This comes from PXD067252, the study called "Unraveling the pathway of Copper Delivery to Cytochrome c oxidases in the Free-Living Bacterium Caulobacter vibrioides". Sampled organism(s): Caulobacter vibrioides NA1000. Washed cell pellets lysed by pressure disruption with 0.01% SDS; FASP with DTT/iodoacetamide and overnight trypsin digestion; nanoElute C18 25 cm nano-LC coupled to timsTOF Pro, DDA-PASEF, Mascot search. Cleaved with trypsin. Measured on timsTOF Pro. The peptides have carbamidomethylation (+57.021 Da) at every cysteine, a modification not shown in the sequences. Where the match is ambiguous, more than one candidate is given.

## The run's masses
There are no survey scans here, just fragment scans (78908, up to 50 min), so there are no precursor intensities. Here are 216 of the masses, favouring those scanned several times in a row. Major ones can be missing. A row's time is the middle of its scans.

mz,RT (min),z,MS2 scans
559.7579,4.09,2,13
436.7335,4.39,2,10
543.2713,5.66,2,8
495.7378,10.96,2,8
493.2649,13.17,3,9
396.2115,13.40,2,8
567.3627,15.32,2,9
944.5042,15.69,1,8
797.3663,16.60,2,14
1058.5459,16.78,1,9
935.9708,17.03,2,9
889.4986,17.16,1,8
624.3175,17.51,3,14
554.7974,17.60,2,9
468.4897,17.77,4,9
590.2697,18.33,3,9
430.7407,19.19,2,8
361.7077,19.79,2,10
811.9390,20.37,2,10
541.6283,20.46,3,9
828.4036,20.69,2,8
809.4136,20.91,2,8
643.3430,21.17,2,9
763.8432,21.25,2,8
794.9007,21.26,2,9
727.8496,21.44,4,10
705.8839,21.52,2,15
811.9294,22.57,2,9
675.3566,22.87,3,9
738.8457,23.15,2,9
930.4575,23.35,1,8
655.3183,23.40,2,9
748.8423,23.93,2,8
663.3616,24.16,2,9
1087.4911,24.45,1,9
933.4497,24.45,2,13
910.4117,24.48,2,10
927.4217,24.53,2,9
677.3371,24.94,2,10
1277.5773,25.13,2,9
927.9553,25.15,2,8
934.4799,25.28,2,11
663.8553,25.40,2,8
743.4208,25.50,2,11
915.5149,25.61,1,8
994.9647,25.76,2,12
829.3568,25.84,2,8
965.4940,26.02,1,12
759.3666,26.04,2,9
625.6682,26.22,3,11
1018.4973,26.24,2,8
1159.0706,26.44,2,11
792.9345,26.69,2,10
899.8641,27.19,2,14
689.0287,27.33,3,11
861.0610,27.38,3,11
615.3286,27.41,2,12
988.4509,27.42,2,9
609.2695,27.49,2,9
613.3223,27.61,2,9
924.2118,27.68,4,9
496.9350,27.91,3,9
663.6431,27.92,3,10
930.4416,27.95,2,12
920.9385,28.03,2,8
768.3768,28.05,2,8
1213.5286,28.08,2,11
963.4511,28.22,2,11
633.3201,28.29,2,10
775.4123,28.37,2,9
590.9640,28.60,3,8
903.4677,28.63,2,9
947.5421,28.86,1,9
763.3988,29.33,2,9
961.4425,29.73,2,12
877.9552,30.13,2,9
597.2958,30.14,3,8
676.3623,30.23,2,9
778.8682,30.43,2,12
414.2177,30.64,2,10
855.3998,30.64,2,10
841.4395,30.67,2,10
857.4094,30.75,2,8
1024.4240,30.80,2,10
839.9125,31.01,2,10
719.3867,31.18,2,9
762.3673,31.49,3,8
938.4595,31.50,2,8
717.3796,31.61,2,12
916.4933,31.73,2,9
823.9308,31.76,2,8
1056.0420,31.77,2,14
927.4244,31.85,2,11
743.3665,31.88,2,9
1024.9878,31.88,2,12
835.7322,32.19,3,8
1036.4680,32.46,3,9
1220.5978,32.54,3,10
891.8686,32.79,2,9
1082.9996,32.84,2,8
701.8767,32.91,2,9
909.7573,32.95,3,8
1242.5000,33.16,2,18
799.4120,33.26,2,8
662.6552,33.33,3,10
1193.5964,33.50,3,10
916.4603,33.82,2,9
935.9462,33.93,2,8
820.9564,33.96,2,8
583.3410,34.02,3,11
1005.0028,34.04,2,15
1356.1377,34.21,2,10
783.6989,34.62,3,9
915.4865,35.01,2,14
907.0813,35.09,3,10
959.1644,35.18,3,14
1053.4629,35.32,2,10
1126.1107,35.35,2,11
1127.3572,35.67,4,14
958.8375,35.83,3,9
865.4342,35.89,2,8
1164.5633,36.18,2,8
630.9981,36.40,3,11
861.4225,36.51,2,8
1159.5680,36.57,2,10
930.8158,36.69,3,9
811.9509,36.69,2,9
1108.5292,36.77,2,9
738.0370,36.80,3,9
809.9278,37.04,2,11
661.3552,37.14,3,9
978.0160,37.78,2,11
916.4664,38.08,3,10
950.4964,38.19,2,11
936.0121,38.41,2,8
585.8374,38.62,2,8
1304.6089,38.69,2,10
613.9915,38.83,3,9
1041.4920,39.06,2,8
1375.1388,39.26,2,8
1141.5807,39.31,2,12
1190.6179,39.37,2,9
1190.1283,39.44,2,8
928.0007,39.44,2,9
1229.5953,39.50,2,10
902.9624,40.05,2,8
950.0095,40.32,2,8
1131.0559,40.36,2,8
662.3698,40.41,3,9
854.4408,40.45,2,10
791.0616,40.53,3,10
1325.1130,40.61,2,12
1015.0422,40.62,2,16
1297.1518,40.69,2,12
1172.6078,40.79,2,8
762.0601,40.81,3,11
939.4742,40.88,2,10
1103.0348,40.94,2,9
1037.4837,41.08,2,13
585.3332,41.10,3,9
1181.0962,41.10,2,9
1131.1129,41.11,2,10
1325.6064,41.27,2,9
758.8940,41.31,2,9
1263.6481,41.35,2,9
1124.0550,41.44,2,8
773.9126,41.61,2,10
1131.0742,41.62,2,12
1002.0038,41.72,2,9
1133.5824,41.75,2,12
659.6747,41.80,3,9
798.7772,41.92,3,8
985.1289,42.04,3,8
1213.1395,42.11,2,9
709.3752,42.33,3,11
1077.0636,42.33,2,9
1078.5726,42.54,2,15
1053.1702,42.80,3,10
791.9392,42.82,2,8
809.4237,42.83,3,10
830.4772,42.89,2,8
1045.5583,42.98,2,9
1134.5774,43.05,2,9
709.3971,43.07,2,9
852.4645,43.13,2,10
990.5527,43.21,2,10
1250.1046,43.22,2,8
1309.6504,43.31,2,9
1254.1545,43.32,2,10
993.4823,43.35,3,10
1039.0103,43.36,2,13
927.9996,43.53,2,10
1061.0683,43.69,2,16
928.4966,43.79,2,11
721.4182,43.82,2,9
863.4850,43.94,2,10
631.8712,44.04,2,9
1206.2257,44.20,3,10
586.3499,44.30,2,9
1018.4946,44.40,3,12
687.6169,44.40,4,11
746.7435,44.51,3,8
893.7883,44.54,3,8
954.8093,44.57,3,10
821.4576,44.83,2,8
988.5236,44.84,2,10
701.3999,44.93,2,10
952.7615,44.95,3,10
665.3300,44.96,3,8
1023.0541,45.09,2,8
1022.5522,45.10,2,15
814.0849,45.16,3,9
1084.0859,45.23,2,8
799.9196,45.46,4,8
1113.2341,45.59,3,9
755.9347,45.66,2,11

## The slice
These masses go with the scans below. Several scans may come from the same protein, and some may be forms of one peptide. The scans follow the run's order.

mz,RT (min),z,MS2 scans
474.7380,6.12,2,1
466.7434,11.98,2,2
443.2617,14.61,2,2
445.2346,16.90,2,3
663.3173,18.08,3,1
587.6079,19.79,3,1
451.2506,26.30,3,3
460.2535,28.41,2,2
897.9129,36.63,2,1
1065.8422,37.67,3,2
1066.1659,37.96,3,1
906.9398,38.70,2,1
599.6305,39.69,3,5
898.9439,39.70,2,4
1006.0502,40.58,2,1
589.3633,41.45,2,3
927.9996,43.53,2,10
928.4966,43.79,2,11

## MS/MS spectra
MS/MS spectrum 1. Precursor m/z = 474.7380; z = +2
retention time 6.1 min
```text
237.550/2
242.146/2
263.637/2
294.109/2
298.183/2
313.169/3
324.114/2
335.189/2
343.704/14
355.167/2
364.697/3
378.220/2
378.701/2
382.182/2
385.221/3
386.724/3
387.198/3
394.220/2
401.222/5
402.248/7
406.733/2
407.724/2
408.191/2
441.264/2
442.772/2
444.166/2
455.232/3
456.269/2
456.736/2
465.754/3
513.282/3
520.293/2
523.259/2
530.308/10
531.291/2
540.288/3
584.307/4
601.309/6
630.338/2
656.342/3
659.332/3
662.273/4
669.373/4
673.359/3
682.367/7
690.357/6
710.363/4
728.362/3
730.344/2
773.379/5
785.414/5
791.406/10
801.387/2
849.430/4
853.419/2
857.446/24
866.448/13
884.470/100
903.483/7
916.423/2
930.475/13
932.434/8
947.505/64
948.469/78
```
Proposed peptide: M(ox)DRQNIR
Confidence: 90%
Alternatives: none
Protein: Small ribosomal subunit protein uS10 (rpsJ, B8H4D3)
Fragment annotation:
mz,ion
402.25,y3
530.31,y4
343.70,y5²⁺
401.22,y6²⁺
385.22,y3-NH3
513.28,y4-NH3
669.37,y5-NH3
335.19,y5-NH3²⁺
710.36,b6-CH4SO
948.47,prec

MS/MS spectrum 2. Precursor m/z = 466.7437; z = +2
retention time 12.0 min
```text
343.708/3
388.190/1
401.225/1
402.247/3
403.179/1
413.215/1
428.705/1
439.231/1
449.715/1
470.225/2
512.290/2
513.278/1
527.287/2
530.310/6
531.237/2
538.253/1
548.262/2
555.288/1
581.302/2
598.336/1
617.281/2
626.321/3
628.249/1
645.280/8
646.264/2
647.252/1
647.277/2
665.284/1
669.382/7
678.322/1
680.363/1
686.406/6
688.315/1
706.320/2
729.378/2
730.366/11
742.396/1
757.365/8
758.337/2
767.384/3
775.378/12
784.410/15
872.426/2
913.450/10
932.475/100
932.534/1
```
Relative to scan 1, the neutral mass is about 15.99 Da lighter. Recurring here: that scan's y3, y4, y5²⁺ and y6²⁺.
Proposed peptide: MDRQNIR
Confidence: 99%
Alternatives: none
Protein: Small ribosomal subunit protein uS10 (rpsJ, B8H4D3)
Fragment annotation:
mz,ion
402.25,y3
530.31,y4
686.41,y5
343.71,y5²⁺
401.23,y6²⁺
403.18,b3
531.24,b4
645.28,b5
513.28,y4-NH3
669.38,y5-NH3
784.41,y6-NH3
628.25,b5-NH3
617.28,a5
932.48,prec

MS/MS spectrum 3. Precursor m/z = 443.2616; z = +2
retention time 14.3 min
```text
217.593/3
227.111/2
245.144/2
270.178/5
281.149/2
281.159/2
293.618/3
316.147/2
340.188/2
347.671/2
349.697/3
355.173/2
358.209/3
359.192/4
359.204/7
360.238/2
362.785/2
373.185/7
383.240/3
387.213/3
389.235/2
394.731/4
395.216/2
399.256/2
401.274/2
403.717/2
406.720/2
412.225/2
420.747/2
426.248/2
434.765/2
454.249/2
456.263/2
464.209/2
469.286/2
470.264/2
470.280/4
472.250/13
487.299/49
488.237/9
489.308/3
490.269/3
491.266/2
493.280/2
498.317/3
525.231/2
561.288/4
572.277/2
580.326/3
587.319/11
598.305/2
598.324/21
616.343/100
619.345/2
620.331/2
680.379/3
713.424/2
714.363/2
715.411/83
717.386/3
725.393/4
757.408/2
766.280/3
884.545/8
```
Proposed peptide: GLVESRPK
Confidence: 90%
Alternatives: none
Protein: GntR-family transcriptional regulator (CCNA_01487, A0A0H3C875)
Fragment annotation:
mz,ion
487.30,y4
616.34,y5
715.41,y6
358.21,y6²⁺
383.24,y3-NH3
469.29,y4-H2O
349.70,y6-NH3²⁺
355.17,internal-ESR-H2O
373.19,internal-ESR
472.25,internal-VESR

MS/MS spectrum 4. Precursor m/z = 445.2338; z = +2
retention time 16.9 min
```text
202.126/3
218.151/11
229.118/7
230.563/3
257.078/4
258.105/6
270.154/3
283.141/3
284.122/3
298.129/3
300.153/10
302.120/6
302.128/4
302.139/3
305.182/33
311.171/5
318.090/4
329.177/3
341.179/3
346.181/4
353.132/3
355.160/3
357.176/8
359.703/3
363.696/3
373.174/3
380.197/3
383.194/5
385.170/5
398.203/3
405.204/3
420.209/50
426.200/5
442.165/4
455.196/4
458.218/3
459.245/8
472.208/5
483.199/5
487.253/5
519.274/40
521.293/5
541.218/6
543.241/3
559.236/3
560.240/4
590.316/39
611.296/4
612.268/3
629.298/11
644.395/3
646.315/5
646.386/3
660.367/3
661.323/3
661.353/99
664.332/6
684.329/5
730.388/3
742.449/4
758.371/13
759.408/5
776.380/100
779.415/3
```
Proposed peptide: IDAAVDSAK
Confidence: 99%
Alternatives: none
Protein: 2-oxoglutarate-dependent ethylene/succinate-forming enzyme (CCNA_00200, A0A0H3C4P2)
Fragment annotation:
mz,ion
218.15,y2
305.18,y3
420.21,y4
519.27,y5
590.32,y6
661.35,y7
776.38,y8
229.12,b2
300.15,b3
758.37,y8-H2O
357.18,internal-DAAV
373.17,internal-AVDS

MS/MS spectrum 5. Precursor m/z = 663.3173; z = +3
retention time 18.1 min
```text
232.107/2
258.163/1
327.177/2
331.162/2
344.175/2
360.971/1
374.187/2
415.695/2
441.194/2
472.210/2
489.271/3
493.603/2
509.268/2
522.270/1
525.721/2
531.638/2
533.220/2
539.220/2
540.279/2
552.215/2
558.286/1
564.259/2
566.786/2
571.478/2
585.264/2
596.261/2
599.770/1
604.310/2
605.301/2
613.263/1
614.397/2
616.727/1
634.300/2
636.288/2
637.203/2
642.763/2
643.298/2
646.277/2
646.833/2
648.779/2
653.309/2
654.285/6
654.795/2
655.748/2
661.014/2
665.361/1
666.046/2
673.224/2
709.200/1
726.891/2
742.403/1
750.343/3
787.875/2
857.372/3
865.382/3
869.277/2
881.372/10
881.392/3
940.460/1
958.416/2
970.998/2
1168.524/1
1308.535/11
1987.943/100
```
Proposed peptide: ARGEEAGGEIEREDVASGR
Confidence: 60%
Alternatives: none
Protein: GntR-family transcriptional regulator (CCNA_01487, A0A0H3C875), if the peptide is right
Fragment annotation:
mz,ion
489.27,y5
604.31,y6
787.88,y15²⁺
857.37,b9
750.34,b14²⁺
653.31,b7-H2O
654.29,b7-NH3
1987.94,prec

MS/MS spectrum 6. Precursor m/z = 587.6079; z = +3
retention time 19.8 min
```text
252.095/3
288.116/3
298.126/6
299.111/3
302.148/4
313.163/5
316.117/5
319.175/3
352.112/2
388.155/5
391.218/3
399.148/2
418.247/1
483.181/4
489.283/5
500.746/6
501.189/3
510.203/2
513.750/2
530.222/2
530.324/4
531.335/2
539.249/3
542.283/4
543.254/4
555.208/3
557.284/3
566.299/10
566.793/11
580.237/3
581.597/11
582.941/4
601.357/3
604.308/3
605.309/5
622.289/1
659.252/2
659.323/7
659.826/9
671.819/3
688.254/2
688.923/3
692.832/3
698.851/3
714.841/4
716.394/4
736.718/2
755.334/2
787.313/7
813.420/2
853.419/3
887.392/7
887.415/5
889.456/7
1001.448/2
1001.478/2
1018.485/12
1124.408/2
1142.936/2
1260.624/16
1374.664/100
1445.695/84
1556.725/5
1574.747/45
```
Proposed peptide: GEEAGGEIEREDVASGR
Confidence: 99%
Alternatives: none
Protein: GntR-family transcriptional regulator (CCNA_01487, A0A0H3C875)
Fragment annotation:
mz,ion
319.18,y3
489.28,y5
604.31,y6
889.46,y8
1018.49,y9
566.30,y10²⁺
1260.62,y11
659.32,y12²⁺
1374.66,y13
1445.70,y14
1574.75,y15
316.12,b3
501.19,b6
302.15,y3-NH3
1001.48,y9-NH3
500.75,y9-H2O²⁺
557.28,y10-H2O²⁺
622.29,y11-NH3²⁺
714.84,y14-NH3²⁺
1556.73,y15-H2O
483.18,b6-H2O
288.12,a3
581.60,prec-H2O³⁺
530.22,internal-ERED
659.83,y12²⁺ 13C

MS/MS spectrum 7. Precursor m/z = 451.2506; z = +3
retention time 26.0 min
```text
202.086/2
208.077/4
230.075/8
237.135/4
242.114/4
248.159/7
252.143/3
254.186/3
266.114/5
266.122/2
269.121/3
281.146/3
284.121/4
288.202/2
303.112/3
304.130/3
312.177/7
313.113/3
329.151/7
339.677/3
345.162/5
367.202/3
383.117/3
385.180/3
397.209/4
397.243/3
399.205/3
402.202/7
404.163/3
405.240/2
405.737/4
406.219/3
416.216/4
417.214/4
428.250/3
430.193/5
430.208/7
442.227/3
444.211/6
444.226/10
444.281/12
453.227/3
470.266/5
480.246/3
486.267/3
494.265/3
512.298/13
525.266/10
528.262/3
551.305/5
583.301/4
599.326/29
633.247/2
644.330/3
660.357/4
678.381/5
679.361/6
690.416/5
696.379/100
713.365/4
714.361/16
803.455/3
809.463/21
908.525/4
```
Proposed peptide: LTNN(deam)VLPSTVHR
Confidence: 60%
Alternatives: LTN(deam)NVLPSTVHR (prob. 35%)
Protein: 2-oxoglutarate-dependent ethylene/succinate-forming enzyme (CCNA_00200, A0A0H3C4P2)
Fragment annotation (top candidate):
mz,ion
312.18,y2
512.30,y4
599.33,y5
696.38,y6
809.46,y7
405.24,y7²⁺
908.53,y8
444.21,b4
678.38,y6-H2O
679.36,y6-NH3
525.27,b5-H2O
416.22,a4
230.08,internal-NN(deam)
237.14,internal-VH
397.24,internal-VLPS
430.19,internal-TNN(deam)V
442.23,internal-NN(deam)VL

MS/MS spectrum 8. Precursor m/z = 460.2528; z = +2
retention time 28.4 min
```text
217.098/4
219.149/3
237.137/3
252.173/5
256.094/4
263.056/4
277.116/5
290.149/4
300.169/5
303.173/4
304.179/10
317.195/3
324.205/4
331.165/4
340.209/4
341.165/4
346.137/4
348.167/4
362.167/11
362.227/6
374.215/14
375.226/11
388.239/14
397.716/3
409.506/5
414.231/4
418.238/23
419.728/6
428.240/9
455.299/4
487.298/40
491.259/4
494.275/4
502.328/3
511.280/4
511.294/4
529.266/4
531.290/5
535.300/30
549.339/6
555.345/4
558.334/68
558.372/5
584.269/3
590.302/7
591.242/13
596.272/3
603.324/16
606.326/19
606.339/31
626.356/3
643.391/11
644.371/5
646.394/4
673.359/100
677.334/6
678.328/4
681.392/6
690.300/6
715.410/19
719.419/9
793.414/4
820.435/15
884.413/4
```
Proposed peptide: VFDAIAAGR
Confidence: 99%
Alternatives: none
Protein: GntR-family transcriptional regulator (CCNA_01487, A0A0H3C875)
Fragment annotation:
mz,ion
303.17,y3
374.22,y4
487.30,y5
558.33,y6
673.36,y7
820.44,y8
362.17,b3
219.15,a2

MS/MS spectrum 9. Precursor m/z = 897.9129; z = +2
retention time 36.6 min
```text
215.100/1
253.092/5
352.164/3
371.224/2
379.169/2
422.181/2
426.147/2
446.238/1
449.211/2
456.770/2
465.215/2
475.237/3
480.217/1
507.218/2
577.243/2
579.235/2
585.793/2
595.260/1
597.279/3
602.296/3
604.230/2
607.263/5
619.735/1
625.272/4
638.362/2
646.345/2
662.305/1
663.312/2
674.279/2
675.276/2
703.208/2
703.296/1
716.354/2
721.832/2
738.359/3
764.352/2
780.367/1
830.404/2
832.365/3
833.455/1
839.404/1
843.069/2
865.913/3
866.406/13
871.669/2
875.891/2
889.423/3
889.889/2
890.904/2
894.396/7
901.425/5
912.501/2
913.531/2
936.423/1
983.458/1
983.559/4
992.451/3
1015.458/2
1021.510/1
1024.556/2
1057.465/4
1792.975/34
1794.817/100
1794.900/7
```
Proposed peptide: HDVSWLYNSLDGM(ox)GGK
Confidence: 90%
Alternatives: none
Protein: 2-oxoglutarate-dependent ethylene/succinate-forming enzyme (CCNA_00200, A0A0H3C4P2)
Fragment annotation:
mz,ion
465.22,y5
780.37,y8
894.40,y9
1057.47,y10
253.09,b2
352.16,b3
625.27,b5
738.36,b6
901.43,b7
1015.46,b8
830.40,y9-CH4SO
607.26,b5-H2O
597.28,a5
865.91,prec-CH4SO²⁺
1794.82,prec

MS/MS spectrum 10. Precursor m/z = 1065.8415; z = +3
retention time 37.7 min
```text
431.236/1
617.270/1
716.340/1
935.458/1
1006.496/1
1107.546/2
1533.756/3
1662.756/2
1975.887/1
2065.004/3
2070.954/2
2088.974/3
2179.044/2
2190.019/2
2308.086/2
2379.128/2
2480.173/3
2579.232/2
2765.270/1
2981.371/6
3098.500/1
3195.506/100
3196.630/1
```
Proposed peptide: TLQNCVTAENPDRYPESITADEFLQQR
Confidence: 99%
Alternatives: none
Protein: 2-oxoglutarate-dependent ethylene/succinate-forming enzyme (CCNA_00200, A0A0H3C4P2)
Fragment annotation:
mz,ion
431.24,y3
935.46,y7
1006.50,y8
1107.55,y9
1533.76,y13
2065.00,y17
2179.04,y18
2308.09,y19
2379.13,y20
2480.17,y21
2579.23,y22
2981.37,y25
617.27,b5
716.34,b6
1662.76,b14
1975.89,b17
2088.97,b18
2190.02,b19
2765.27,b24
2070.95,b18-H2O
3195.51,prec

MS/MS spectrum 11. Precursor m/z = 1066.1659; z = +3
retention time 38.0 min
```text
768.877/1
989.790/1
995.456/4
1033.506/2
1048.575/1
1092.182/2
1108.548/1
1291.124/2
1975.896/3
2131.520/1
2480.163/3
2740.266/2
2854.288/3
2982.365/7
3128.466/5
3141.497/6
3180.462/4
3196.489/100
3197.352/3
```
Proposed peptide: TLQNCVTAENPDRYPESITADEFLQ(deam)QR
Confidence: 30%
Alternatives: TLQNCVTAENPDRYPESITADEFLQQ(deam)R (prob. 25%)
Protein: 2-oxoglutarate-dependent ethylene/succinate-forming enzyme (CCNA_00200, A0A0H3C4P2), if the peptide is right
Fragment annotation (top candidate):
mz,ion
1108.55,y9
1033.51,y17²⁺
2740.27,y23
2854.29,y24
2982.37,y25
1975.90,b17
3196.49,prec

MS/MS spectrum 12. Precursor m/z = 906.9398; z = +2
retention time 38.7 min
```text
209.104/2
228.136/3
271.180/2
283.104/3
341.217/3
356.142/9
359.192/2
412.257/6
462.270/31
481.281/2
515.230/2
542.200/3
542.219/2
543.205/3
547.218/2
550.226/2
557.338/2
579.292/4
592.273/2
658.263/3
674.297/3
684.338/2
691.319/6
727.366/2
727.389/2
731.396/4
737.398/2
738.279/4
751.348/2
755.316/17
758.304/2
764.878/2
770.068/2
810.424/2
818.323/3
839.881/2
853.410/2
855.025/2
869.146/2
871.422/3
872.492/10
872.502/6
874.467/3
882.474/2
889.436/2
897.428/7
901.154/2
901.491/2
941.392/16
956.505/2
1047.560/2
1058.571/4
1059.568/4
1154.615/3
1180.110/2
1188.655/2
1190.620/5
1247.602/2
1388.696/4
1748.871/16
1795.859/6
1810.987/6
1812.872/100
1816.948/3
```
Proposed peptide: AHM(ox)ADNVWPAEIPAFK
Confidence: 90%
Alternatives: none
Protein: 2-oxoglutarate-dependent ethylene/succinate-forming enzyme (CCNA_00200, A0A0H3C4P2)
Fragment annotation:
mz,ion
462.27,y4
872.49,y8
1058.57,y9
871.42,y15²⁺
209.10,b2
356.14,b3
542.20,b5
755.32,b7
941.39,b8
691.32,b7-CH4SO
738.28,b7-NH3
751.35,b14-H2O²⁺
1812.87,prec
515.23,internal-DNVW
1059.57,y9 13C
Probably mixed in: NIIANPNCSTAQLVVALKPLHDEAK (3+), giving b2 228.14, b3 341.22, b4 412.26, b7 737.40, b8 897.43

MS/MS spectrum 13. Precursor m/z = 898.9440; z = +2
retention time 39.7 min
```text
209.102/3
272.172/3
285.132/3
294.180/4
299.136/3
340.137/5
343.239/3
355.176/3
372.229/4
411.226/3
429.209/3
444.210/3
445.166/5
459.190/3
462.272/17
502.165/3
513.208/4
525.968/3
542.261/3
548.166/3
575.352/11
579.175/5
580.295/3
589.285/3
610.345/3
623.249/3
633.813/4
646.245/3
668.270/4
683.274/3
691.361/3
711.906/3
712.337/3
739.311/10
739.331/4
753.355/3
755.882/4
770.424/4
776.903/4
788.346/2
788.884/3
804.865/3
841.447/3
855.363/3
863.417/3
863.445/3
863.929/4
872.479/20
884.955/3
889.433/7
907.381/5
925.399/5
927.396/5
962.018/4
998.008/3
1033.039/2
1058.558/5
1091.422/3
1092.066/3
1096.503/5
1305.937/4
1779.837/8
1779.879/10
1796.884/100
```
Relative to scan 12, the neutral mass is about 15.99 Da lighter. Recurring here: scan 12's b2, y4, y8 and y9. Shifted by that mass, divided by the ion's charge: scan 12's b7 to 739.31, b8 to 925.40, y15²⁺ to 863.42.
Proposed peptide: AHMADNVWPAEIPAFK
Confidence: 99%
Alternatives: none
Protein: 2-oxoglutarate-dependent ethylene/succinate-forming enzyme (CCNA_00200, A0A0H3C4P2)
Fragment annotation:
mz,ion
294.18,y2
462.27,y4
575.35,y5
872.48,y8
1058.56,y9
863.42,y15²⁺
209.10,b2
340.14,b3
739.31,b7
925.40,b8
907.38,b8-H2O
355.18,internal-WPA

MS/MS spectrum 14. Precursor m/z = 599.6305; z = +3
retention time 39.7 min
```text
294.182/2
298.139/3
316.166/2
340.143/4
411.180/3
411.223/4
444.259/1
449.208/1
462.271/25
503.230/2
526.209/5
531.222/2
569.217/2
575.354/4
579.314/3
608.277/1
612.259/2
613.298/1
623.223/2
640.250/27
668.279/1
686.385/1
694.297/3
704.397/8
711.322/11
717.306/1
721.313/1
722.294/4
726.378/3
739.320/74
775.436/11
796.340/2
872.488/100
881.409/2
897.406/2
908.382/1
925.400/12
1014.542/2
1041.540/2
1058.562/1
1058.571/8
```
The same neutral mass as scan 13, at another charge and at about the same time. Shared peaks include that scan's b3, b7, b8, y2, y4, y5, y8 and y9.
Proposed peptide: AHMADNVWPAEIPAFK
Confidence: 99%
Alternatives: none
Protein: 2-oxoglutarate-dependent ethylene/succinate-forming enzyme (CCNA_00200, A0A0H3C4P2)
Fragment annotation:
mz,ion
294.18,y2
462.27,y4
575.35,y5
704.40,y6
775.44,y7
872.49,y8
1058.57,y9
340.14,b3
411.18,b4
526.21,b5
640.25,b6
739.32,b7
925.40,b8
444.26,y4-H2O
686.39,y6-H2O
1041.54,y9-NH3
623.22,b6-NH3
721.31,b7-H2O
722.29,b7-NH3
612.26,a6
711.32,a7
897.41,a8
298.14,internal-PAE
316.17,internal-PAF
411.22,internal-PAEI
579.31,internal-PAEIPA

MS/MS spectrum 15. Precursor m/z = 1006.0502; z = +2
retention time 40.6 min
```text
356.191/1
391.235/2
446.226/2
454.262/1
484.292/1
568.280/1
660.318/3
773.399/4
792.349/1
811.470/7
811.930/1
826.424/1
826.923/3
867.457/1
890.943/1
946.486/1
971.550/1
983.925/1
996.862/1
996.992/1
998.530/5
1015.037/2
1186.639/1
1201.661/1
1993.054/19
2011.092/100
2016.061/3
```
Proposed peptide: RVLDIVDPTPQTVDALMK
Confidence: 60%
Alternatives: none
Protein: Small ribosomal subunit protein uS10 (rpsJ, B8H4D3), if the peptide is right
Fragment annotation:
mz,ion
391.24,y3
484.29,b4
811.47,b7
2011.09,prec

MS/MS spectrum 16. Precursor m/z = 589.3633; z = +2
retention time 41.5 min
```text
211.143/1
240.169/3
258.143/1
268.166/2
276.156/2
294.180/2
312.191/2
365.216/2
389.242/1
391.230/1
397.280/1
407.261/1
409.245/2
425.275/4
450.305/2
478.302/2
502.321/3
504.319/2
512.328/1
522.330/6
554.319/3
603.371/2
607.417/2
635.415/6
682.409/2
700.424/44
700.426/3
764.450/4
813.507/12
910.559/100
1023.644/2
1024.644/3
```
Proposed peptide: GPIPLPTLIEK
Confidence: 99%
Alternatives: none
Protein: Small ribosomal subunit protein uS10 (rpsJ, B8H4D3)
Fragment annotation:
mz,ion
276.16,y2
389.24,y3
502.32,y4
603.37,y5
700.42,y6
813.51,y7
407.26,y7²⁺
910.56,y8
1023.64,y9
512.33,y9²⁺
268.17,b3
365.22,b4
478.30,b5
258.14,y2-H2O
682.41,y6-H2O
240.17,a3
450.31,a5
211.14,internal-PI
294.18,internal-LPT-H2O
312.19,internal-LPT
409.25,internal-PLPT
425.28,internal-LPTL
522.33,internal-PLPTL
554.32,internal-PTLIE
635.42,internal-PLPTLI

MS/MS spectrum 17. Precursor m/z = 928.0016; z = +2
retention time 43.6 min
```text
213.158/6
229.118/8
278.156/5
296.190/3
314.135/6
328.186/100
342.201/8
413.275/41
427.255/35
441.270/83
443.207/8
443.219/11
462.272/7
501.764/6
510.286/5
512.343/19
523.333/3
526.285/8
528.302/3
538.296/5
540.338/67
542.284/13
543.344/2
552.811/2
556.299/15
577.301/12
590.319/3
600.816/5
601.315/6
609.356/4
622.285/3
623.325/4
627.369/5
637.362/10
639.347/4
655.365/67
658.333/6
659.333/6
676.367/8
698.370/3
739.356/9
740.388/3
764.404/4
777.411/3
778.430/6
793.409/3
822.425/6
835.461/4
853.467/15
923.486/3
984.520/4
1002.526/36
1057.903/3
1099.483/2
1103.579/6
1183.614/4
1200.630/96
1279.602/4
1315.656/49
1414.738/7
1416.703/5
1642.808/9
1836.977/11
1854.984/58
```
Proposed peptide: VLDIVDPTPQTVDALMK
Confidence: 99%
Alternatives: none
Protein: Small ribosomal subunit protein uS10 (rpsJ, B8H4D3)
Fragment annotation:
mz,ion
278.16,y2
462.27,y4
577.30,y5
676.37,y6
777.41,y7
1002.53,y9
501.76,y9²⁺
1103.58,y10
1200.63,y11
600.82,y11²⁺
1315.66,y12
658.33,y12²⁺
1414.74,y13
764.40,y14²⁺
1642.81,y15
213.16,b2
328.19,b3
441.27,b4
540.34,b5
655.37,b6
853.47,b8
659.33,y6-NH3
984.52,y9-H2O
1183.61,y11-NH3
637.36,b6-H2O
835.46,b8-H2O
413.28,a4
512.34,a5
627.37,a6
1854.98,prec
229.12,internal-LD
314.14,internal-DPT
342.20,internal-LDI
601.32,y11²⁺ 13C

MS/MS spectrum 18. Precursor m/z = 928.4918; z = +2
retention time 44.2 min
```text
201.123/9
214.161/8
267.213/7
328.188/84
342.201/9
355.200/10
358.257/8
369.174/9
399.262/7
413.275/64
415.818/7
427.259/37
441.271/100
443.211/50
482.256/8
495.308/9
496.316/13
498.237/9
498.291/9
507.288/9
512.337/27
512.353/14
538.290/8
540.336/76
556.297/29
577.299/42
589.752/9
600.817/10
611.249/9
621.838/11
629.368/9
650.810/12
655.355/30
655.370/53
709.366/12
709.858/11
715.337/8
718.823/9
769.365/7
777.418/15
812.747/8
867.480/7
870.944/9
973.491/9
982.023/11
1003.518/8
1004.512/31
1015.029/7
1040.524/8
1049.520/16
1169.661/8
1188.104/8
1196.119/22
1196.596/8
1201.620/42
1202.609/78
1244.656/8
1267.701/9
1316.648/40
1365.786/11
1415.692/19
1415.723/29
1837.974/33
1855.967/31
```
Against scan 17, the neutral mass is about 0.98 Da heavier. The peaks in common include scan 17's b3, b4, b5, b6, y5 and y7. Shifted by that mass: that scan's y9 to 1003.52, y11 to 1201.62, y12 to 1316.65, y13 to 1415.72.
Proposed peptide: VLDIVDPTPQ(deam)TVDALMK
Confidence: 90%
Alternatives: none
Protein: Small ribosomal subunit protein uS10 (rpsJ, B8H4D3)
Fragment annotation:
mz,ion
577.30,y5
777.42,y7
1003.52,y9
1201.62,y11
1316.65,y12
1415.72,y13
328.19,b3
441.27,b4
540.34,b5
655.37,b6
413.28,a4

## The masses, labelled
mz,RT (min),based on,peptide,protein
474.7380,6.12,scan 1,M(ox)DRQNIR,rpsJ
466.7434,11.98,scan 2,MDRQNIR,rpsJ
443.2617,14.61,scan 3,GLVESRPK,GntR-family transcriptional regulator (A0A0H3C875)
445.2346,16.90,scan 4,IDAAVDSAK,2-oxoglutarate-dependent ethylene/succinate-forming enzyme (A0A0H3C4P2)
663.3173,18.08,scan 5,ARGEEAGGEIEREDVASGR (uncertain),"GntR-family transcriptional regulator (A0A0H3C875), if the peptide is right"
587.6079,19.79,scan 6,GEEAGGEIEREDVASGR,GntR-family transcriptional regulator (A0A0H3C875)
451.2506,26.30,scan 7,LTNN(deam)VLPSTVHR (site uncertain),2-oxoglutarate-dependent ethylene/succinate-forming enzyme (A0A0H3C4P2)
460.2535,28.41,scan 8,VFDAIAAGR,GntR-family transcriptional regulator (A0A0H3C875)
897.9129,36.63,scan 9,HDVSWLYNSLDGM(ox)GGK,2-oxoglutarate-dependent ethylene/succinate-forming enzyme (A0A0H3C4P2)
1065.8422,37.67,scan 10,TLQNCVTAENPDRYPESITADEFLQQR,2-oxoglutarate-dependent ethylene/succinate-forming enzyme (A0A0H3C4P2)
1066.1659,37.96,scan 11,TLQNCVTAENPDRYPESITADEFLQ(deam)QR (only a guess),"2-oxoglutarate-dependent ethylene/succinate-forming enzyme (A0A0H3C4P2), if the peptide is right"
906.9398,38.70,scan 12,AHM(ox)ADNVWPAEIPAFK,2-oxoglutarate-dependent ethylene/succinate-forming enzyme (A0A0H3C4P2)
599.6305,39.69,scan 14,AHMADNVWPAEIPAFK,2-oxoglutarate-dependent ethylene/succinate-forming enzyme (A0A0H3C4P2)
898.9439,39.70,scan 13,AHMADNVWPAEIPAFK,2-oxoglutarate-dependent ethylene/succinate-forming enzyme (A0A0H3C4P2)
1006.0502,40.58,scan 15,RVLDIVDPTPQTVDALMK (uncertain),"rpsJ, if the peptide is right"
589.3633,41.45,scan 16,GPIPLPTLIEK,rpsJ
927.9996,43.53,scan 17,VLDIVDPTPQTVDALMK,rpsJ
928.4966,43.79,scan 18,VLDIVDPTPQ(deam)TVDALMK,rpsJ

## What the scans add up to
- Scans 1, 2, 16, 17 and 18: 3 peptides of Small ribosomal subunit protein uS10 (rpsJ, B8H4D3). These scans cover residues 1-7, 38-48 and 73-89 of its 102 residues. Scan 15 may belong here too.
- Scans 3, 6 and 8: 3 peptides of GntR-family transcriptional regulator (CCNA_01487, A0A0H3C875). These scans cover residues 6-22, 74-81 and 215-223 of its 248 residues. Scan 5 may belong here too.
- Scans 4, 7, 9, 10, 12, 13 and 14: 5 peptides of 2-oxoglutarate-dependent ethylene/succinate-forming enzyme (CCNA_00200, A0A0H3C4P2). These scans cover residues 47-55, 112-143, 237-248 and 278-304 of its 311 residues. Scan 11 may belong here too.